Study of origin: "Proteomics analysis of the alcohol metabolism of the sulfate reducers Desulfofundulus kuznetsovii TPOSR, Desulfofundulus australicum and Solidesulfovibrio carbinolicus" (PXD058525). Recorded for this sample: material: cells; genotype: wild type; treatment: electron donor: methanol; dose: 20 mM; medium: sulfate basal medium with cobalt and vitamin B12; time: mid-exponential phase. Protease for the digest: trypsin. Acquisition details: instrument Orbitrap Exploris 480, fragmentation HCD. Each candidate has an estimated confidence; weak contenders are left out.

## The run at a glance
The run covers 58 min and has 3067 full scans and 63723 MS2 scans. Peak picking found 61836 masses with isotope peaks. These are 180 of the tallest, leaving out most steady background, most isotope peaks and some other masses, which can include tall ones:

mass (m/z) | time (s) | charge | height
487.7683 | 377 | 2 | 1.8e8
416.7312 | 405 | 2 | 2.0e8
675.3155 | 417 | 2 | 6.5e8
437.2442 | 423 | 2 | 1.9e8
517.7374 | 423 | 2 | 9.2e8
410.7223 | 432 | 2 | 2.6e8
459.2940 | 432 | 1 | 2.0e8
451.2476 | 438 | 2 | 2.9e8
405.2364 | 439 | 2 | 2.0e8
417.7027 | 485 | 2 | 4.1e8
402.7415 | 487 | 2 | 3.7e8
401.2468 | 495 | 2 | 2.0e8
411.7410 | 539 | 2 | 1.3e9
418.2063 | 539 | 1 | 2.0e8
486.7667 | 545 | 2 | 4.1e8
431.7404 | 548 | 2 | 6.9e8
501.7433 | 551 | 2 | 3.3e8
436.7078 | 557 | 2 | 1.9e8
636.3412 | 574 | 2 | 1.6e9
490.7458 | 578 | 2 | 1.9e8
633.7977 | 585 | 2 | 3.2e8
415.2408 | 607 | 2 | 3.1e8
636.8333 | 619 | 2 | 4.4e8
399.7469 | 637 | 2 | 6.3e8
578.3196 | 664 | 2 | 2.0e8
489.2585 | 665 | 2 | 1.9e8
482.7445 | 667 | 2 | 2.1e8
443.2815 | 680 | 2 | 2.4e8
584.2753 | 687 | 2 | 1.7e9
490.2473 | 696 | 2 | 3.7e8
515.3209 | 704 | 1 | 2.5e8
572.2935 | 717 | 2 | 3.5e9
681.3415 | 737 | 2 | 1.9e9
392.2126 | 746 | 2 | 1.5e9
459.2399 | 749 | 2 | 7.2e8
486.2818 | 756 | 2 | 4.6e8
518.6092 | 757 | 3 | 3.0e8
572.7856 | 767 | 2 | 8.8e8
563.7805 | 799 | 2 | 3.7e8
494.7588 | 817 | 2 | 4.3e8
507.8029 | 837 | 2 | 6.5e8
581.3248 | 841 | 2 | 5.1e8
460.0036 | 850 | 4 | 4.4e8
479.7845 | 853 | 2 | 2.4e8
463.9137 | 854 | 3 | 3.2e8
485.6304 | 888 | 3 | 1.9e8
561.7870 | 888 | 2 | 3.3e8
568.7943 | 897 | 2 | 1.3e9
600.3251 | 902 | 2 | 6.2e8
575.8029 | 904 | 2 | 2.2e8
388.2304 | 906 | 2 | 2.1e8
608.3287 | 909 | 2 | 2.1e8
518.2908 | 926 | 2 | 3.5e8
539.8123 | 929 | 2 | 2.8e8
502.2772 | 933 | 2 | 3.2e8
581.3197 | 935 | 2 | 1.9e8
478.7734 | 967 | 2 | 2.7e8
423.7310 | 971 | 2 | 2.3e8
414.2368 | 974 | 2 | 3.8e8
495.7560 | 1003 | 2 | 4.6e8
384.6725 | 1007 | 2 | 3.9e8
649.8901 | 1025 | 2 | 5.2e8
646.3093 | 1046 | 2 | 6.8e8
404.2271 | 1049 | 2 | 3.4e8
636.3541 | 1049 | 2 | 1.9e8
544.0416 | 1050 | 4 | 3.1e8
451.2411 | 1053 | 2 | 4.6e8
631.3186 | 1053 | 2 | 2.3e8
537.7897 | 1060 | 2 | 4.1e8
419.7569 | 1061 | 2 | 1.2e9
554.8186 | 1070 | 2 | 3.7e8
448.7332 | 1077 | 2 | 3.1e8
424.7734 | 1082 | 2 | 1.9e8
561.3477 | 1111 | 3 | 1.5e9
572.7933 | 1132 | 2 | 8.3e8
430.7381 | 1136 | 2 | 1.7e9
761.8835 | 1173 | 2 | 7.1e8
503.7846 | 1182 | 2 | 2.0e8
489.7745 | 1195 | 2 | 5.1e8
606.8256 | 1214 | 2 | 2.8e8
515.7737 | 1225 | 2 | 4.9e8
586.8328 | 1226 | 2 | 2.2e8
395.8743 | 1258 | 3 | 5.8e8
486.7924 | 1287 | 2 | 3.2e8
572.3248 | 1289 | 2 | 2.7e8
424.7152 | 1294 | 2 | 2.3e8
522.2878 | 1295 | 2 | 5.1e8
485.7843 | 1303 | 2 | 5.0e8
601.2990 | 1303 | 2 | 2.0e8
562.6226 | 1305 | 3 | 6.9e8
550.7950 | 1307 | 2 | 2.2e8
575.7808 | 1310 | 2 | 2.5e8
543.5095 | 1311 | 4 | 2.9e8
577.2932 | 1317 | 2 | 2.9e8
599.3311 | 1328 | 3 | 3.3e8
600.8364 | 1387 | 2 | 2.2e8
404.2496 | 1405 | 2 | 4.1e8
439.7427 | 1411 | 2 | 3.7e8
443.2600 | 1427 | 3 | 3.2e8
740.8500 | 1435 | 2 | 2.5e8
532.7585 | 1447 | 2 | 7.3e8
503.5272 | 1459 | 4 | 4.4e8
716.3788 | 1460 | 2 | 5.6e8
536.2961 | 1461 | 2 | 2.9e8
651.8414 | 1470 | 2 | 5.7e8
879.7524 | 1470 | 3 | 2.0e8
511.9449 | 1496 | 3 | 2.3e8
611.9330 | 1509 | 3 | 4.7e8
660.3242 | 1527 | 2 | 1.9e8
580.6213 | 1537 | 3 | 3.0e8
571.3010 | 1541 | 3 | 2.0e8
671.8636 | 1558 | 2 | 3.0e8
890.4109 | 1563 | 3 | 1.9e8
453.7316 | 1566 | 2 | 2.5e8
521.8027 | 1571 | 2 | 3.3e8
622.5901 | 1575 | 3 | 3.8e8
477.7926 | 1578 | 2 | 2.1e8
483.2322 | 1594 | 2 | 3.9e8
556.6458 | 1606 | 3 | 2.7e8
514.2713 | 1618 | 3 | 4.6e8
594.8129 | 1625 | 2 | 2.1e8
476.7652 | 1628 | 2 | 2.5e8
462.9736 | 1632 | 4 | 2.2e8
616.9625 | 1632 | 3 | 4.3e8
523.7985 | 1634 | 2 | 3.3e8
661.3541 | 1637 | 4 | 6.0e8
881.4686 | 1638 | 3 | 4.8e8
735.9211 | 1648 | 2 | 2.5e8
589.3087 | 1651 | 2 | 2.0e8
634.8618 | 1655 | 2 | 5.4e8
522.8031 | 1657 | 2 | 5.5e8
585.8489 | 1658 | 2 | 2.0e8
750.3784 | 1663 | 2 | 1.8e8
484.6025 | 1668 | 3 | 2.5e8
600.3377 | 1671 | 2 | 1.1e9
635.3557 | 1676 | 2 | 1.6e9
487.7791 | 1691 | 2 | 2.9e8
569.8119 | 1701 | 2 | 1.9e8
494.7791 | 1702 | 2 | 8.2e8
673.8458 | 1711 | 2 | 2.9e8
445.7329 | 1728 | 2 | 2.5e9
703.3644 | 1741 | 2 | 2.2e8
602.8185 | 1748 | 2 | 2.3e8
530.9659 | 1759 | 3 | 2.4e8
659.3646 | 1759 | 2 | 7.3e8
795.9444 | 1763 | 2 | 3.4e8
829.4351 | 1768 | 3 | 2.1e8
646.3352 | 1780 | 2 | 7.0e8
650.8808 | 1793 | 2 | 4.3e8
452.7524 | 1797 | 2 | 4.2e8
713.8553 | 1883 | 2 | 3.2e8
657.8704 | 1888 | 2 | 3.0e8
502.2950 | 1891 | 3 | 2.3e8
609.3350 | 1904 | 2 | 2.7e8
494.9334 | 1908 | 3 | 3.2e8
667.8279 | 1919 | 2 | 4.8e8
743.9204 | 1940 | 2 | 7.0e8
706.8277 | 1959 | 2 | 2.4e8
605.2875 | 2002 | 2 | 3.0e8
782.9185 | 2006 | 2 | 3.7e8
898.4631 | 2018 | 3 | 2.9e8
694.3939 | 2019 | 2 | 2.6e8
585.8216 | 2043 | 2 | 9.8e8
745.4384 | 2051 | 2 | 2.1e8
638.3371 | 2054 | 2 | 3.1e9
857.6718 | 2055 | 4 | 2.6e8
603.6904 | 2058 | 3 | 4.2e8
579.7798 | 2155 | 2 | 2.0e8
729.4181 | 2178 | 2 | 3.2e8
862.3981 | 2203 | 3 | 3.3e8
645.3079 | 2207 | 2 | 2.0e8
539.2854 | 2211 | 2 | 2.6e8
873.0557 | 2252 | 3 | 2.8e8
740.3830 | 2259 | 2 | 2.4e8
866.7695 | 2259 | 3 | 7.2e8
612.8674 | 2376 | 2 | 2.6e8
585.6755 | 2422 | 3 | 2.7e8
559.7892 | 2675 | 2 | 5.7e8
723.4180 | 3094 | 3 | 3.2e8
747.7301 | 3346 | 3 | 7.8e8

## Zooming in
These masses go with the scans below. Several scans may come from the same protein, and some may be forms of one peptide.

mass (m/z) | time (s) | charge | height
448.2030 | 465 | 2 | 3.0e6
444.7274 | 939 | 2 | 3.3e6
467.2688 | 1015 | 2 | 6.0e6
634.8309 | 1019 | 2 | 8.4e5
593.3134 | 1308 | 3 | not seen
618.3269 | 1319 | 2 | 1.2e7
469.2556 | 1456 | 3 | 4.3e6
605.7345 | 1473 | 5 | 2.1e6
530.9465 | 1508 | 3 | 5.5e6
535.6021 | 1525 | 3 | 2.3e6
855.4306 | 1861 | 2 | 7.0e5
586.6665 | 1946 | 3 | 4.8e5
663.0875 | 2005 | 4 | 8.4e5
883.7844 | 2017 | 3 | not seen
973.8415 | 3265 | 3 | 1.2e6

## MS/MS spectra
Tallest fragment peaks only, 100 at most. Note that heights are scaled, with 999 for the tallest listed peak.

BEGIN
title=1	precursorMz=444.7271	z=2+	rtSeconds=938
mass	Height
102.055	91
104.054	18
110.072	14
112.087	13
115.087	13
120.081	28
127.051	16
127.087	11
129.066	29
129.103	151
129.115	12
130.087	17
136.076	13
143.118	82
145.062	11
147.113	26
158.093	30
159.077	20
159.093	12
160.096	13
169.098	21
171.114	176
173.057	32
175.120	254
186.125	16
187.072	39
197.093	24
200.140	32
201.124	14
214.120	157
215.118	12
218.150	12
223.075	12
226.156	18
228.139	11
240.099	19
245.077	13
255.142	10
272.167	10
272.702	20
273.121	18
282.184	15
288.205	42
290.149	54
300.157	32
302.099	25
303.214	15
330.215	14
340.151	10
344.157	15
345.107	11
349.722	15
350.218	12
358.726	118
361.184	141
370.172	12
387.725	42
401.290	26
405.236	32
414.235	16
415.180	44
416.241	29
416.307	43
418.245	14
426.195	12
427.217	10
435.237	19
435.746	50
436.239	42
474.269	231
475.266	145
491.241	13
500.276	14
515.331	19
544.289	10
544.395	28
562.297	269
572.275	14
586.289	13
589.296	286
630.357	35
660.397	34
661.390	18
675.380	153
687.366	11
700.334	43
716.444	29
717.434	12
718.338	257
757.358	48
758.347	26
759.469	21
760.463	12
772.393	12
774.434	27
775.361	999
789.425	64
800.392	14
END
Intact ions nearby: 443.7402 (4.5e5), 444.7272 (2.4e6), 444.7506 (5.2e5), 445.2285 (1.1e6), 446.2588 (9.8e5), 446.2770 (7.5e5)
Leading candidate: LGEDLADR
Match confidence: 99%
Marked peaks: 102.055 [immonium E]; 112.087 [immonium R-NH3]; 129.115 [immonium R]; 143.118 [a2]; 158.093 [y1-NH3]; 159.077 [internal GE-CO]; 171.114 [b2]; 175.120 [y1]; 187.072 [internal GE]; 245.077 [internal ED]; 273.121 [y2-NH3]; 290.149 [y2]; 300.157 [b3]; 302.099 [internal GED]; 344.157 [y3-NH3]; 361.184 [y3]; 415.180 [b4]; 474.269 [y4]; 572.275 [y5-NH3]; 589.296 [y5]; 700.334 [y6-H2O]; 718.338 [y6]; 775.361 [y7]

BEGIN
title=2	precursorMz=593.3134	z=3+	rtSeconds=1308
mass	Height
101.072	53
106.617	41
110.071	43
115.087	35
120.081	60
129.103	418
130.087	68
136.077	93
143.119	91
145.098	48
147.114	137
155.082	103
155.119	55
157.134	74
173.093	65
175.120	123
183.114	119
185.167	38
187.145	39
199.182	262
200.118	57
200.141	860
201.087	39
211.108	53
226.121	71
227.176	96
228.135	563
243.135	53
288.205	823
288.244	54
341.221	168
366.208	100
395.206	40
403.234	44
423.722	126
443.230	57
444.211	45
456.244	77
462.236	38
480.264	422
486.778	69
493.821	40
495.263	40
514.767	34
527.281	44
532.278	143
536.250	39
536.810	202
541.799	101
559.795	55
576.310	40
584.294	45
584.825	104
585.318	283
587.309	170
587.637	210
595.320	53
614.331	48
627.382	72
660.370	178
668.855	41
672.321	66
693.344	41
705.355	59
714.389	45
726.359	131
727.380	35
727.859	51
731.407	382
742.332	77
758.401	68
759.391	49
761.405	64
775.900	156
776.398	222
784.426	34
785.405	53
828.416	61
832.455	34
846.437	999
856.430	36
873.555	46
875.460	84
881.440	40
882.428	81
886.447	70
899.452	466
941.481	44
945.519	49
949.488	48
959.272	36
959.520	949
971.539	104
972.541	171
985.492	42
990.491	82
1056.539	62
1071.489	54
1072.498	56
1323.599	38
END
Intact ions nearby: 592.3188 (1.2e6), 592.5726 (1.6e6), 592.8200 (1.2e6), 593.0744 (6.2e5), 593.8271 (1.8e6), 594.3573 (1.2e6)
Leading candidate: QVVDAFKDVASAREDK
Match confidence: 98%
Marked peaks: 101.072 [a1]; 120.081 [immonium F]; 129.103 [y1-H2O]; 130.087 [y1-NH3]; 147.114 [y1]; 200.141 [a2]; 211.108 [b2-NH3]; 228.135 [b2]; 443.230 [b8-H2O 2+]; 462.236 [internal DAFK]; 495.263 [b5-H2O]; 559.795 [y10 2+]; 587.309 [p-H2O 3+]; 587.637 [p-NH3 3+]; 668.855 [y12 2+]; 705.355 [y6]; 726.359 [y13 2+]; 775.900 [y14 2+]; 776.398 [y7]; 875.460 [y8]; 886.447 [b8-NH3]; 985.492 [b9-NH3]; 990.491 [y9]; 1056.539 [b10-NH3]
Probable second peptide in the scan: NLLDAKEDLR/2 at m/z 593.83, with 175.120 [y1]; 288.205 [y2]; 341.221 [b3]; 403.234 [y3]; 456.244 [b4]; 527.281 [b5]; 532.278 [y4]; 660.370 [y5]; 731.407 [y6]; 784.426 [b7]; 846.437 [y7]; 899.452 [b8]; 959.520 [y8]

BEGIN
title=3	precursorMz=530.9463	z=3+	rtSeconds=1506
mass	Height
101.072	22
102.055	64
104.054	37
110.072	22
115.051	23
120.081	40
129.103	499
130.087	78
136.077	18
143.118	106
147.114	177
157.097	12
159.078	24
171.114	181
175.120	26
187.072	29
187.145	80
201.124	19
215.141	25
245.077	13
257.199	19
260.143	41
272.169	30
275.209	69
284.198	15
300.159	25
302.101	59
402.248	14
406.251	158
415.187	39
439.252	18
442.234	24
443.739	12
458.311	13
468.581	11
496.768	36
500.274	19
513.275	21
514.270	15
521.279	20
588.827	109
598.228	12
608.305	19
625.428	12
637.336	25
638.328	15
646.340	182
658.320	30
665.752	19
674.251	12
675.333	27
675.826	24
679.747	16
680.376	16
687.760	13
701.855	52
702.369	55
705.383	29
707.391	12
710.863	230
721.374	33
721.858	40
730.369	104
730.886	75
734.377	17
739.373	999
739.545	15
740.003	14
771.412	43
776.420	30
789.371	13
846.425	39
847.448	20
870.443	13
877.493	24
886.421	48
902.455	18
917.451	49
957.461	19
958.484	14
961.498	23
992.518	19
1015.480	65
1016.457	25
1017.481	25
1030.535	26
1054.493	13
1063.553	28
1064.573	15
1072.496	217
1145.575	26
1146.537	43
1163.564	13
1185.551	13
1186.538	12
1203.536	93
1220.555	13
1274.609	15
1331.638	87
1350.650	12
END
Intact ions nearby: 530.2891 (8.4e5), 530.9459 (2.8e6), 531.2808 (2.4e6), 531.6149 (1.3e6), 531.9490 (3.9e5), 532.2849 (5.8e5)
Relative to scan 1, this peptide measures about 702.38 Da heavier. Shared peaks include scan 1's b2, b3 and b4. Shifted by that mass: that scan's y1 to 877.493 (y7 here), y2 to 992.518 (y8 here), y3 to 1063.553 (y9 here).
Leading candidate: LGEDLADRLSDMKK
Match confidence: 99%
Marked peaks: 102.055 [immonium E]; 104.054 [immonium M]; 129.103 [y1-H2O]; 130.087 [y1-NH3]; 143.118 [a2]; 147.114 [y1]; 159.078 [internal GE-CO]; 171.114 [b2]; 187.072 [internal GE]; 201.124 [internal LS]; 245.077 [internal ED]; 257.199 [y2-H2O]; 260.143 [internal MK]; 275.209 [y2]; 300.159 [b3]; 302.101 [internal GED]; 406.251 [y3]; 415.187 [b4]; 439.252 [y7 2+]; 496.768 [y8 2+]; 521.279 [y4]; 588.827 [y10 2+]; 608.305 [y5]; 637.336 [y11-H2O 2+]; 646.340 [y11 2+]; 701.855 [y12-H2O 2+]; 710.863 [y12 2+]; 730.369 [y13-H2O 2+]; 739.373 [y13 2+]; 870.443 [b8]; 877.493 [y7]; 992.518 [y8]; 1063.553 [y9]

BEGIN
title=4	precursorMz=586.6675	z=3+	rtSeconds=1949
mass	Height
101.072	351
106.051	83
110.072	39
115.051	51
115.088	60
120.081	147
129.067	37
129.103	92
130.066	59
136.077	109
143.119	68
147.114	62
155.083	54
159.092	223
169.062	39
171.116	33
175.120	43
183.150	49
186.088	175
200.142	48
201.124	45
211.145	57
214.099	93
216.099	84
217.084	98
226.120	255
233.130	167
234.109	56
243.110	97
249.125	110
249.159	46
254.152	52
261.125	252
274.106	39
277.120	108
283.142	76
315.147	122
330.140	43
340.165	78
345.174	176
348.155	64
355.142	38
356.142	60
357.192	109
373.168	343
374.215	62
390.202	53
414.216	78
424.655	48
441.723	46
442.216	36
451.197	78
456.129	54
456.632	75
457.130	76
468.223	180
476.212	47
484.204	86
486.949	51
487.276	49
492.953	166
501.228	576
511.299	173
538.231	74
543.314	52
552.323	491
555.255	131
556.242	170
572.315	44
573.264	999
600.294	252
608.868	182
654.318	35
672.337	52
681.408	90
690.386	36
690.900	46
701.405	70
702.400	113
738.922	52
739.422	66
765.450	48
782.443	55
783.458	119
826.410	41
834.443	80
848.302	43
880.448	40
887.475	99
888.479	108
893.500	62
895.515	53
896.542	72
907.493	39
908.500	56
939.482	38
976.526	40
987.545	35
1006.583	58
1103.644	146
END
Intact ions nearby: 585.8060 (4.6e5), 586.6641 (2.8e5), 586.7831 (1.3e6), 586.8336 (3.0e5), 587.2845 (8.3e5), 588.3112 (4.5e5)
Leading candidate: [Gln->pyro-Glu]-QAVPYLPLEAVRPGHK
Match confidence: 90%
Marked peaks: 101.072 [immonium Q]; 110.072 [immonium H]; 129.103 [y1-H2O]; 136.077 [immonium Y]; 147.114 [y1]; 155.083 [a2]; 254.152 [a3]; 374.215 [y7-NH3 2+]; 492.953 [y13 3+]; 543.314 [y10-H2O 2+]; 552.323 [y10 2+]; 608.868 [y11 2+]; 690.386 [y12 2+]; 738.922 [y13 2+]; 739.422 [y13 2+ isotope]; 893.500 [y8]; 976.526 [b9-H2O]; 1006.583 [y9]; 1103.644 [y10]
Probable second peptide in the scan: WWQVPQGGQS/2 at m/z 586.78, with 106.051 [y1]; 234.109 [y2]; 348.155 [y4]; 373.168 [b2]; 476.212 [y5]; 501.228 [b3]; 573.264 [y6]; 600.294 [b4]; 672.337 [y7]

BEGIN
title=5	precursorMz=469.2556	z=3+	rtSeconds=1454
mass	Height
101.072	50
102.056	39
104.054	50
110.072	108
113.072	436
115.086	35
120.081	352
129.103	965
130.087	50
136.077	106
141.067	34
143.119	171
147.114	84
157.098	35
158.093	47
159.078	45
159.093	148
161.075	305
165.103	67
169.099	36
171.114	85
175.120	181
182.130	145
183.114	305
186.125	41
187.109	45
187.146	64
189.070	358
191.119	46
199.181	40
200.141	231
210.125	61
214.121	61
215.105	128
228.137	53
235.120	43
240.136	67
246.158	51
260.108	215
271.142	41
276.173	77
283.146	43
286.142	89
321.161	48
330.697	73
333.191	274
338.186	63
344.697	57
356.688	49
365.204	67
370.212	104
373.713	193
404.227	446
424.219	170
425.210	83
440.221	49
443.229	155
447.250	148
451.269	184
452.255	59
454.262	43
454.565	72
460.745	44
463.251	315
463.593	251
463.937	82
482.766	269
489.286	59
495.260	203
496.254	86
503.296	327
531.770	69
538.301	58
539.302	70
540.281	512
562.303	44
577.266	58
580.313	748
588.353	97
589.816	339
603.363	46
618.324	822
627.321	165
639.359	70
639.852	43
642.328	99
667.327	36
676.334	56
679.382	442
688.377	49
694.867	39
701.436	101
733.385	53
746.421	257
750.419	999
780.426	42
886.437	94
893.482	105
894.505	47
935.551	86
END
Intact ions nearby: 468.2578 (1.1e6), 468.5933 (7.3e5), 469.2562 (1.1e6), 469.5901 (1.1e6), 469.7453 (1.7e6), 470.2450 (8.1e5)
Relative to scan 2, this peptide measures about 372.17 Da lighter. The peaks in common include that scan's b2. Moved by the same mass, divided by the ion's charge: scan 2's y6 to 333.191 (y3 here), y7 to 404.227 (y4 here), y8 to 503.296 (y5 here), y9 to 618.324 (y6 here), y10 2+ to 373.713 (y7 2+ here).
Leading candidate: QVVDAFKDVASAR
Match confidence: 99%
Marked peaks: 101.072 [a1]; 120.081 [immonium F]; 158.093 [y1-NH3]; 175.120 [y1]; 200.141 [a2]; 210.125 [b2-H2O]; 228.137 [b2]; 246.158 [y2]; 286.142 [internal VDA]; 333.191 [y3]; 365.204 [y7-NH3 2+]; 373.713 [y7 2+]; 404.227 [y4]; 424.219 [b4-H2O]; 425.210 [b4-NH3]; 443.229 [b8-H2O 2+]; 447.250 [y8 2+]; 463.251 [p-H2O 3+]; 482.766 [y9 2+]; 495.260 [b5-H2O]; 503.296 [y5]; 531.770 [y10-NH3 2+]; 540.281 [y10 2+]; 589.816 [y11 2+]; 618.324 [y6]; 642.328 [b6-H2O]; 746.421 [y7]; 886.437 [b8-NH3]; 893.482 [y8]
Probable second peptide in the scan: GMAVELYR/2 at m/z 469.74, with 189.070 [b2]; 260.108 [b3]; 338.186 [y2]; 451.269 [y3]; 580.313 [y4]; 679.382 [y5]; 750.419 [y6]

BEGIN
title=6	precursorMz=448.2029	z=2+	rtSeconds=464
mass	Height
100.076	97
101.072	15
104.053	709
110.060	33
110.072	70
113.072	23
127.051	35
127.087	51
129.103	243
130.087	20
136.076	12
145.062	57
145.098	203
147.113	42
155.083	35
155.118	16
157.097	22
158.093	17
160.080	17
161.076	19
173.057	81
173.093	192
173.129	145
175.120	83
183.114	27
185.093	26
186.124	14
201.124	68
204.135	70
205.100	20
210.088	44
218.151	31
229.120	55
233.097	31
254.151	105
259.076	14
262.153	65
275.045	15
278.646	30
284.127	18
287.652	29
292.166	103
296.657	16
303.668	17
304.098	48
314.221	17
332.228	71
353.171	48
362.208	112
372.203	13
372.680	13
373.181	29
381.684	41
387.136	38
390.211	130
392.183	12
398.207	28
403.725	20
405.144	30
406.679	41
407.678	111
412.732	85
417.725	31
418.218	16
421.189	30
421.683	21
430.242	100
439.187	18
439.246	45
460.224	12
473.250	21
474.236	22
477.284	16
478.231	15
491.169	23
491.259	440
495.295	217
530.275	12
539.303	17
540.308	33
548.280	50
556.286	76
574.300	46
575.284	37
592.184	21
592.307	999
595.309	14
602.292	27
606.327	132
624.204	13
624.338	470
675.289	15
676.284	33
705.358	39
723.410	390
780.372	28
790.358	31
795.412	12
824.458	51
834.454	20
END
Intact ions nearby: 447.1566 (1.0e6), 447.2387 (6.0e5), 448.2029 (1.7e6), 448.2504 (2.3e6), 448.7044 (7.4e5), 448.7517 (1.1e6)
Leading candidate: DGMTTQSR
Match confidence: 99%
Marked peaks: 101.072 [immonium Q]; 104.053 [immonium M]; 145.062 [a2]; 158.093 [y1-NH3]; 173.057 [b2]; 175.120 [y1]; 205.100 [internal MT-CO]; 233.097 [internal MT]; 262.153 [y2]; 287.652 [y5-H2O 2+]; 296.657 [y5 2+]; 304.098 [b3]; 353.171 [y6-H2O 2+]; 372.203 [y3-H2O]; 373.181 [y3-NH3]; 381.684 [y7-H2O 2+]; 387.136 [b4-H2O]; 390.211 [y3]; 405.144 [b4]; 473.250 [y4-H2O]; 474.236 [y4-NH3]; 491.259 [y4]; 574.300 [y5-H2O]; 575.284 [y5-NH3]; 592.307 [y5]; 780.372 [y7]
Probable second peptide in the scan: ATVEYKGK/2 at m/z 448.25, with 147.113 [y1]; 173.093 [b2]; 204.135 [y2]; 332.228 [y3]; 495.295 [y4]; 624.338 [y5]; 723.410 [y6]; 824.458 [y7]

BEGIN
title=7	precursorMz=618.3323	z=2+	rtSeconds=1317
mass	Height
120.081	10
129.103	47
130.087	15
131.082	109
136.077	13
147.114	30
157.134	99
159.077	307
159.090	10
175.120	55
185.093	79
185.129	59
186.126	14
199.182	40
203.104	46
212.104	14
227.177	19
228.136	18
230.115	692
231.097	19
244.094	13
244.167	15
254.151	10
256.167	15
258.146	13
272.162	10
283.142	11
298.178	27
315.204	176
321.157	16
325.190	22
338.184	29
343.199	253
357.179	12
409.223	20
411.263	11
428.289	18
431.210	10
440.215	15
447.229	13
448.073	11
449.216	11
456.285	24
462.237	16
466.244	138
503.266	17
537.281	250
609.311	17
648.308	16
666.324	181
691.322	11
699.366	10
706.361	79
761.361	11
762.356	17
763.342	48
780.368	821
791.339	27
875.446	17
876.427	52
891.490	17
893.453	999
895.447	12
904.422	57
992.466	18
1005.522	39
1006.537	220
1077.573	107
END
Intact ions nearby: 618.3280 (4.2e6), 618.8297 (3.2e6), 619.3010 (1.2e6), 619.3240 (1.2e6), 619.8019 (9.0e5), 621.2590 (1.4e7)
Leading candidate: SAAIINEAGAYR
Match confidence: 90%
Marked peaks: 131.082 [a2]; 136.077 [immonium Y]; 157.134 [internal AI-CO]; 159.077 [b2]; 175.120 [y1]; 185.129 [internal AI]; 199.182 [internal II-CO]; 212.104 [b3-H2O]; 227.177 [internal II]; 228.136 [internal IN]; 230.115 [b3]; 244.094 [internal NE]; 256.167 [internal AAI]; 315.204 [a4]; 321.157 [y2-NH3]; 325.190 [b4-H2O]; 338.184 [y2]; 343.199 [b4]; 357.179 [internal INE]; 409.223 [y3]; 428.289 [a5]; 447.229 [y8 2+]; 449.216 [y4-NH3]; 456.285 [b5]; 466.244 [y4]; 537.281 [y5]; 648.308 [y6-H2O]; 666.324 [y6]; 699.366 [b7]; 762.356 [y7-H2O]; 763.342 [y7-NH3]; 780.368 [y7]; 875.446 [y8-H2O]; 876.427 [y8-NH3]; 893.453 [y8]; 1006.537 [y9]; 1077.573 [y10]

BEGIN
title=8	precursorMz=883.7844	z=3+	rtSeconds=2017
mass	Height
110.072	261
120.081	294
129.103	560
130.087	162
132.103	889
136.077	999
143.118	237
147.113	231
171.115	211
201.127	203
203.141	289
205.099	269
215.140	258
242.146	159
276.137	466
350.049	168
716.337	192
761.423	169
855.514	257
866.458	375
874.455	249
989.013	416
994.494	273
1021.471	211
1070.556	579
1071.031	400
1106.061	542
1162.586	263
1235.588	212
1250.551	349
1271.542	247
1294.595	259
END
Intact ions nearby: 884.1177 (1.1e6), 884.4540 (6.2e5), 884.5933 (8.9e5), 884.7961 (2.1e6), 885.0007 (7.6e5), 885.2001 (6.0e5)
Leading candidate: FGAYAYSTGPGPHYHLPFPIETVK
Match confidence: 90%
Marked peaks: 110.072 [immonium H]; 120.081 [immonium F]; 129.103 [y1-H2O]; 130.087 [y1-NH3]; 136.077 [immonium Y]; 147.113 [y1]; 205.099 [b2]; 276.137 [b3]; 866.458 [y15 2+]; 989.013 [y18 2+]; 1070.556 [y19 2+]; 1106.061 [y20 2+]

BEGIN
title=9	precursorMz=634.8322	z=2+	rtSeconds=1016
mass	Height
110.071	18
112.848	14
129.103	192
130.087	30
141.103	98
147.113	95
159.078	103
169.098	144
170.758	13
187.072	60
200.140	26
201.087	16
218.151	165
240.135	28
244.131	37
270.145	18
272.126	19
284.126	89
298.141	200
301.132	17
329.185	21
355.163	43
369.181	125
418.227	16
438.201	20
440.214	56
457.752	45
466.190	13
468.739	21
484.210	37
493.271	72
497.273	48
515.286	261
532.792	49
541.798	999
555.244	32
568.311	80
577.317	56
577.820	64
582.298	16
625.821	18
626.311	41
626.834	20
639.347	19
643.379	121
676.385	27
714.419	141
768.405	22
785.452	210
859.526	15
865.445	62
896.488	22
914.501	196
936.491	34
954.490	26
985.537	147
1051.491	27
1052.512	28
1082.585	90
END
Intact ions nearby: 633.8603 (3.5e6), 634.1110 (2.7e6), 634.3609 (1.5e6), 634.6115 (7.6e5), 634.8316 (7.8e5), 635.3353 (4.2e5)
Leading candidate: APETTAAPSAGPAK
Match confidence: 90%
Marked peaks: 129.103 [y1-H2O]; 130.087 [y1-NH3]; 141.103 [a2]; 147.113 [y1]; 169.098 [b2]; 200.140 [y2-H2O]; 218.151 [y2]; 270.145 [a3]; 298.141 [b3]; 625.821 [p-H2O 2+]; 954.490 [y11-NH3]

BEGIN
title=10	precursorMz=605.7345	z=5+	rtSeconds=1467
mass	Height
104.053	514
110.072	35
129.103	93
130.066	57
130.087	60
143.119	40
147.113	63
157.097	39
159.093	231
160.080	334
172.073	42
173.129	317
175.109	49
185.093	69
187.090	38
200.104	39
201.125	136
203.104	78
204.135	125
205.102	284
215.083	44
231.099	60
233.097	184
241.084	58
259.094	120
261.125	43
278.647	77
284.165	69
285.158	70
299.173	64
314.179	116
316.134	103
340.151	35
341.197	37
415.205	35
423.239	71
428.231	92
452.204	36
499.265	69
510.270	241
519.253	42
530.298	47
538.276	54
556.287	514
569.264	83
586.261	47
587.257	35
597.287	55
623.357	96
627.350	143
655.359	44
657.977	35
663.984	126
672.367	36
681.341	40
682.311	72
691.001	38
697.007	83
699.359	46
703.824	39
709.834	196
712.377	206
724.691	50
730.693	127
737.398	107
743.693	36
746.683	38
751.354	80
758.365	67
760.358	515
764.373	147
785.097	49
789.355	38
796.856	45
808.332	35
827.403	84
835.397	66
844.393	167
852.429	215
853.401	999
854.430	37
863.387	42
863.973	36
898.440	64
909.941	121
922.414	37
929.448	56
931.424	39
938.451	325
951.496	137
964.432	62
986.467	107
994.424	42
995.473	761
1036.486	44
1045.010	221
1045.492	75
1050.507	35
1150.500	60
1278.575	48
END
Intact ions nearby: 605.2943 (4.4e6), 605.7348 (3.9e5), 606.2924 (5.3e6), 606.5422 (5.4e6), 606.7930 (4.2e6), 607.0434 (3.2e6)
Leading candidate: QAVPYLPLEAVRPGHKAPETTAAPSAGPAK
Match confidence: 60%
Marked peaks: 110.072 [immonium H]; 129.103 [y1-H2O]; 130.087 [y1-NH3]; 147.113 [y1]; 200.104 [b2]; 201.125 [y2-NH3]; 299.173 [b3]; 314.179 [y7 2+]; 530.298 [y6]; 627.350 [y7]; 785.097 [y24 3+]
Probable second peptide in the scan: EEVDNLSTFR/2 at m/z 605.29, with 259.094 [b2]; 423.239 [y3]; 510.270 [y4]; 623.357 [y5]; 737.398 [y6]; 852.429 [y7]; 951.496 [y8]

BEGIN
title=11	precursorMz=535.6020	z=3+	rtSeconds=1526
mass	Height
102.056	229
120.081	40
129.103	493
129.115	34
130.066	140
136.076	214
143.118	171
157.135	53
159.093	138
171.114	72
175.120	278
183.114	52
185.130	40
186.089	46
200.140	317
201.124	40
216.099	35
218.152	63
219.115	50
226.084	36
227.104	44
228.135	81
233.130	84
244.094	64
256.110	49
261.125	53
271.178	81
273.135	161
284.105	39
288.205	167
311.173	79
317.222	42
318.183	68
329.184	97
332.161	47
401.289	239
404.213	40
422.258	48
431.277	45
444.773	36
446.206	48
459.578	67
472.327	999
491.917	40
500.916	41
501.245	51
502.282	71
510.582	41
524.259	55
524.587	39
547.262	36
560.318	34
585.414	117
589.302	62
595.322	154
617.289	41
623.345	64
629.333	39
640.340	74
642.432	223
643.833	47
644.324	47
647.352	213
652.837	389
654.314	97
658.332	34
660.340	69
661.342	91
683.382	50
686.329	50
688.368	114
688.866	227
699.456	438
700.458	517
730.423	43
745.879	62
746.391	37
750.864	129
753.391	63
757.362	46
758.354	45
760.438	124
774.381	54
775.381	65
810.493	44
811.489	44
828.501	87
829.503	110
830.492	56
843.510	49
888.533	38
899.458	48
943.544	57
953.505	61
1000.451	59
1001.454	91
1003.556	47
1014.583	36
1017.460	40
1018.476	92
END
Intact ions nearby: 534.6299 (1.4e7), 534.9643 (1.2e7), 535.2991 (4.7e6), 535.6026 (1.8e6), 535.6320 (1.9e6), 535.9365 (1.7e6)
Leading candidate: NWDWDKLSEQKR
Match confidence: 99%
Marked peaks: 102.056 [immonium E]; 129.115 [immonium R]; 159.093 [immonium W]; 175.120 [y1]; 273.135 [a2]; 284.105 [b2-NH3]; 431.277 [y3]; 444.773 [y7 2+]; 502.282 [y8 2+]; 560.318 [y4]; 595.322 [y9 2+]; 629.333 [y5-H2O]; 643.833 [y10-H2O 2+]; 644.324 [y10-NH3 2+]; 647.352 [y5]; 652.837 [y10 2+]; 745.879 [y11 2+]; 760.438 [y6]; 888.533 [y7]; 1003.556 [y8]
Probable second peptide in the scan: AKEPYANEGGIAILR/3 at m/z 534.63, with 200.140 [b2]; 288.205 [y2]; 329.184 [b3]; 401.289 [y3]; 472.327 [y4]; 585.414 [y5]; 589.302 [b5]; 642.432 [y6]; 660.340 [b6]; 699.456 [y7]; 774.381 [b7]; 828.501 [y8]

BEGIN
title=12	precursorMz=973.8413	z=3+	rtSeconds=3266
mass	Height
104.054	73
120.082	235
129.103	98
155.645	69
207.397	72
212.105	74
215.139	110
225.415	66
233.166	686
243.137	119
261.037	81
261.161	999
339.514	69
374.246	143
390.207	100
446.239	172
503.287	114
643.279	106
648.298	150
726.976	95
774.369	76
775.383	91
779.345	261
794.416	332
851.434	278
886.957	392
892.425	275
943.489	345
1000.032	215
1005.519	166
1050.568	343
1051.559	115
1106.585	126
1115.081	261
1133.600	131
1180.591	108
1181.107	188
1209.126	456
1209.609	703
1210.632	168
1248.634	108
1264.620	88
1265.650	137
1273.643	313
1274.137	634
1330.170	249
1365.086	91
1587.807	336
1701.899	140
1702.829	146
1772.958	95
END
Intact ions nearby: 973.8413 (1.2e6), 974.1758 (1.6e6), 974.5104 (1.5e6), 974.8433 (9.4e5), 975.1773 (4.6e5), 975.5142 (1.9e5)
Leading candidate: LFIEGMETLLANPELDKLIMSDEAAR
Match confidence: 99%
Marked peaks: 104.054 [immonium M]; 120.082 [immonium F]; 212.105 [internal NP]; 215.139 [internal TL]; 233.166 [a2]; 243.137 [internal IE]; 261.161 [b2]; 374.246 [b3]; 390.207 [internal FIE]; 446.239 [y4]; 503.287 [b4]; 648.298 [y6]; 779.345 [y7]; 794.416 [y14 2+]; 851.434 [y15 2+]; 886.957 [y16 2+]; 892.425 [y8]; 943.489 [y17 2+]; 1000.032 [y18 2+]; 1005.519 [y9]; 1050.568 [y19 2+]; 1106.585 [y20-NH3 2+]; 1115.081 [y20 2+]; 1133.600 [y10]; 1180.591 [y21 2+]; 1209.126 [y22 2+]; 1248.634 [y11]; 1264.620 [y23-H2O 2+]; 1273.643 [y23 2+]; 1274.137 [y23 2+ isotope]; 1330.170 [y24 2+]; 1587.807 [y14]

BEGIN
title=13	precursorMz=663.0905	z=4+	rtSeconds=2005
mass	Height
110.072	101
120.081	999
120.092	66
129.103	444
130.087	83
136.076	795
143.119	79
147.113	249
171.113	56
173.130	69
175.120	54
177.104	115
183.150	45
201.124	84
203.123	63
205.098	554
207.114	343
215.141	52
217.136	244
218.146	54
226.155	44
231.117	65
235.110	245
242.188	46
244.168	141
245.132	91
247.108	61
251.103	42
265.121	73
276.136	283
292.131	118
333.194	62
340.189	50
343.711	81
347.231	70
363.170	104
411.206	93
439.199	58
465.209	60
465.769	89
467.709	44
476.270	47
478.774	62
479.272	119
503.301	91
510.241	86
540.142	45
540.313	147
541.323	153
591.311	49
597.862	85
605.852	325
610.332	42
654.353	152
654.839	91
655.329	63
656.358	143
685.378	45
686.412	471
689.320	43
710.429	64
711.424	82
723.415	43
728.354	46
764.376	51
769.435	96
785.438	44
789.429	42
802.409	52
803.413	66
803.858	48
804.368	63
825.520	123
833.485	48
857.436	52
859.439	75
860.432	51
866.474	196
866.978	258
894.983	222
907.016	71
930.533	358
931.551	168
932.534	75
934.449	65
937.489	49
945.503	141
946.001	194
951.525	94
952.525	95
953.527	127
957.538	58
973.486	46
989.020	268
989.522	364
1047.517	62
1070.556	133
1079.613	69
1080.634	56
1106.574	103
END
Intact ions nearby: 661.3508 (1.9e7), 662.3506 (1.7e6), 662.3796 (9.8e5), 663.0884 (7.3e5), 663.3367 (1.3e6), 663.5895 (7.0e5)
The same neutral mass as scan 8, at another charge and at about the same time. Shared peaks include that scan's b2, b3, y1, y15 2+, y18 2+ and y19 2+.
Leading candidate: FGAYAYSTGPGPHYHLPFPIETVK
Match confidence: 99%
Marked peaks: 110.072 [immonium H]; 120.081 [immonium F]; 129.103 [y1-H2O]; 130.087 [y1-NH3]; 136.076 [immonium Y]; 147.113 [y1]; 173.130 [internal TV-CO]; 177.104 [a2]; 201.124 [internal TV]; 205.098 [b2]; 207.114 [internal AY-CO]; 217.136 [internal PF-CO]; 235.110 [internal AY]; 245.132 [internal PF]; 251.103 [internal YS]; 276.136 [b3]; 292.131 [internal GAY]; 340.189 [internal PIE]; 343.711 [y6 2+]; 347.231 [y3]; 363.170 [internal GAYA]; 411.206 [a4]; 439.199 [b4]; 465.769 [y8 2+]; 476.270 [y4]; 510.241 [b5]; 686.412 [y6]; 689.320 [internal PGPHYH]; 789.429 [y13 2+]; 803.858 [b15 2+]; 833.485 [y7]; 866.474 [y15 2+]; 866.978 [y15 2+ isotope]; 894.983 [y16 2+]; 930.533 [y8]; 945.503 [y17 2+]; 946.001 [y17 2+ isotope]; 989.020 [y18 2+]; 989.522 [y18 2+ isotope]; 1070.556 [y19 2+]

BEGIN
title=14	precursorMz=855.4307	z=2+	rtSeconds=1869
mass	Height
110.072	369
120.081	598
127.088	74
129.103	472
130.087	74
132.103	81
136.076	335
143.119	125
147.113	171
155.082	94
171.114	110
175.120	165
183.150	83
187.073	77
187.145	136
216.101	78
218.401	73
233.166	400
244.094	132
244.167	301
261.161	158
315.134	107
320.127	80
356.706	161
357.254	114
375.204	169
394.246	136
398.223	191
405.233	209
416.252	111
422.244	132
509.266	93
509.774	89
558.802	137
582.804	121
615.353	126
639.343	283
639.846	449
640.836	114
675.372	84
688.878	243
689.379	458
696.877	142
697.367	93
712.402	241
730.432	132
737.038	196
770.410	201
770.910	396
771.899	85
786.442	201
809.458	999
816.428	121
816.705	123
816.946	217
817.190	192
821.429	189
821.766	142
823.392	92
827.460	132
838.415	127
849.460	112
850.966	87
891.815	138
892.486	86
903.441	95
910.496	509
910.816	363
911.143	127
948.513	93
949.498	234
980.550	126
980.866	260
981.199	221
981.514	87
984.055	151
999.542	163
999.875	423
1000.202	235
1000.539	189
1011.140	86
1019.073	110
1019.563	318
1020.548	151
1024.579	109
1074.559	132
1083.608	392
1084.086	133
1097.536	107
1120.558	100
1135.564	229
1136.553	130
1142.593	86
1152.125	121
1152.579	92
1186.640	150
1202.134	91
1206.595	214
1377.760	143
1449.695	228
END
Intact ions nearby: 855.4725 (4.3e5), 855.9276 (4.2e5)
Leading candidate: FINEADAYSNDILPK
Match confidence: 99%
Marked peaks: 120.081 [immonium F]; 129.103 [y1-H2O]; 130.087 [y1-NH3]; 136.076 [immonium Y]; 147.113 [y1]; 233.166 [a2]; 244.167 [y2]; 261.161 [b2]; 357.254 [y3]; 375.204 [b3]; 786.442 [y7]; 949.498 [y8]; 1020.548 [y9]; 1135.564 [y10]; 1206.595 [y11]; 1449.695 [y13]
Probable second peptide in the scan: FLHQAGGRPEALVYLTPPPELTR/3 at m/z 854.80, with 175.120 [y1]; 398.223 [b3]; 615.353 [y5]; 712.402 [y6]; 809.458 [y7]

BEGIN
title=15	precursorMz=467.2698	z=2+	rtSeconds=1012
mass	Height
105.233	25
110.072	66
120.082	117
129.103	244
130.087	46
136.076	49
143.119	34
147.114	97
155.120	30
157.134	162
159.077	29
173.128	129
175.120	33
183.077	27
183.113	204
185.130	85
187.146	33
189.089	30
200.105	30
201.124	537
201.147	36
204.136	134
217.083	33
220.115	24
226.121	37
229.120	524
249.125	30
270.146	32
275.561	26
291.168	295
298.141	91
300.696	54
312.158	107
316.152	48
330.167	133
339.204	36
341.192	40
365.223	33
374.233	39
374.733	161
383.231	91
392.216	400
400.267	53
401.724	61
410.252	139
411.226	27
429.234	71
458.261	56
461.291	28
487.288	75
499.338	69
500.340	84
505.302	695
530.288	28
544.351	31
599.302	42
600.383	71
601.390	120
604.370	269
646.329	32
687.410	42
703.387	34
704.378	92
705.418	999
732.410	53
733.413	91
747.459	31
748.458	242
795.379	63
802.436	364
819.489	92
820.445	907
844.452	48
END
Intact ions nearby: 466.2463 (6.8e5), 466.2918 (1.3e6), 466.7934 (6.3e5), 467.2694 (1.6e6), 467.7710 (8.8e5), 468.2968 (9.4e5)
Leading candidate: IDTVLTSGK
Match confidence: 99%
Marked peaks: 129.103 [y1-H2O]; 130.087 [y1-NH3]; 147.114 [y1]; 189.089 [internal TS]; 201.124 [a2]; 204.136 [y2]; 217.083 [internal DT]; 229.120 [b2]; 291.168 [y3]; 298.141 [internal DTV-H2O]; 312.158 [b3-H2O]; 316.152 [internal DTV]; 330.167 [b3]; 392.216 [y4]; 401.724 [y8-H2O 2+]; 411.226 [b4-H2O]; 429.234 [b4]; 458.261 [p-H2O 2+]; 487.288 [y5-H2O]; 505.302 [y5]; 604.370 [y6]; 687.410 [y7-H2O]; 705.418 [y7]; 802.436 [y8-H2O]; 820.445 [y8]
Probable second peptide in the scan: IAFTVKPR/2 at m/z 466.29, with 175.120 [y1]; 185.130 [b2]; 400.267 [y3]; 499.338 [y4]; 600.383 [y5]; 747.459 [y6]

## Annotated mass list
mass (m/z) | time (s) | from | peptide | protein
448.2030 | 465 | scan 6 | DGMTTQSR | hflK
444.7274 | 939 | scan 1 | LGEDLADR | hflK
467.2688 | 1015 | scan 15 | IDTVLTSGK | hflK
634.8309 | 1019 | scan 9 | APETTAAPSAGPAK | hflK
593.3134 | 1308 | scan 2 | QVVDAFKDVASAREDK | hflK
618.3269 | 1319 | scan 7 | SAAIINEAGAYR | hflK
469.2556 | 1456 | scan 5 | QVVDAFKDVASAR | hflK
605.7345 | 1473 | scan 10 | QAVPYLPLEAVRPGHKAPETTAAPSAGPAK (uncertain) | hflK, if the peptide is right
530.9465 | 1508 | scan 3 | LGEDLADRLSDMKK | hflK
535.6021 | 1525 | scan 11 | NWDWDKLSEQKR | hflK
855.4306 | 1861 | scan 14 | FINEADAYSNDILPK | hflK
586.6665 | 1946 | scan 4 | [Gln->pyro-Glu]-QAVPYLPLEAVRPGHK | hflK
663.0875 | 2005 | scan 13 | FGAYAYSTGPGPHYHLPFPIETVK | hflK
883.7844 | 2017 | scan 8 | FGAYAYSTGPGPHYHLPFPIETVK | hflK
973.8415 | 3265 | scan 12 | LFIEGMETLLANPELDKLIMSDEAAR | hflK

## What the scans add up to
- Scans 1, 2, 3, 4, 5, 6, 7, 8, 9, 11, 12, 13, 14 and 15: 13 peptides of Protein HflK (hflK, A0A4P6HPJ5, Solidesulfovibrio carbinolicus). These scans cover residues 2-13, 25-38, 74-97, 117-124, 184-192, 229-244, 247-261, 266-277 and 309-364 of its 370 residues. Scan 10 may belong here too.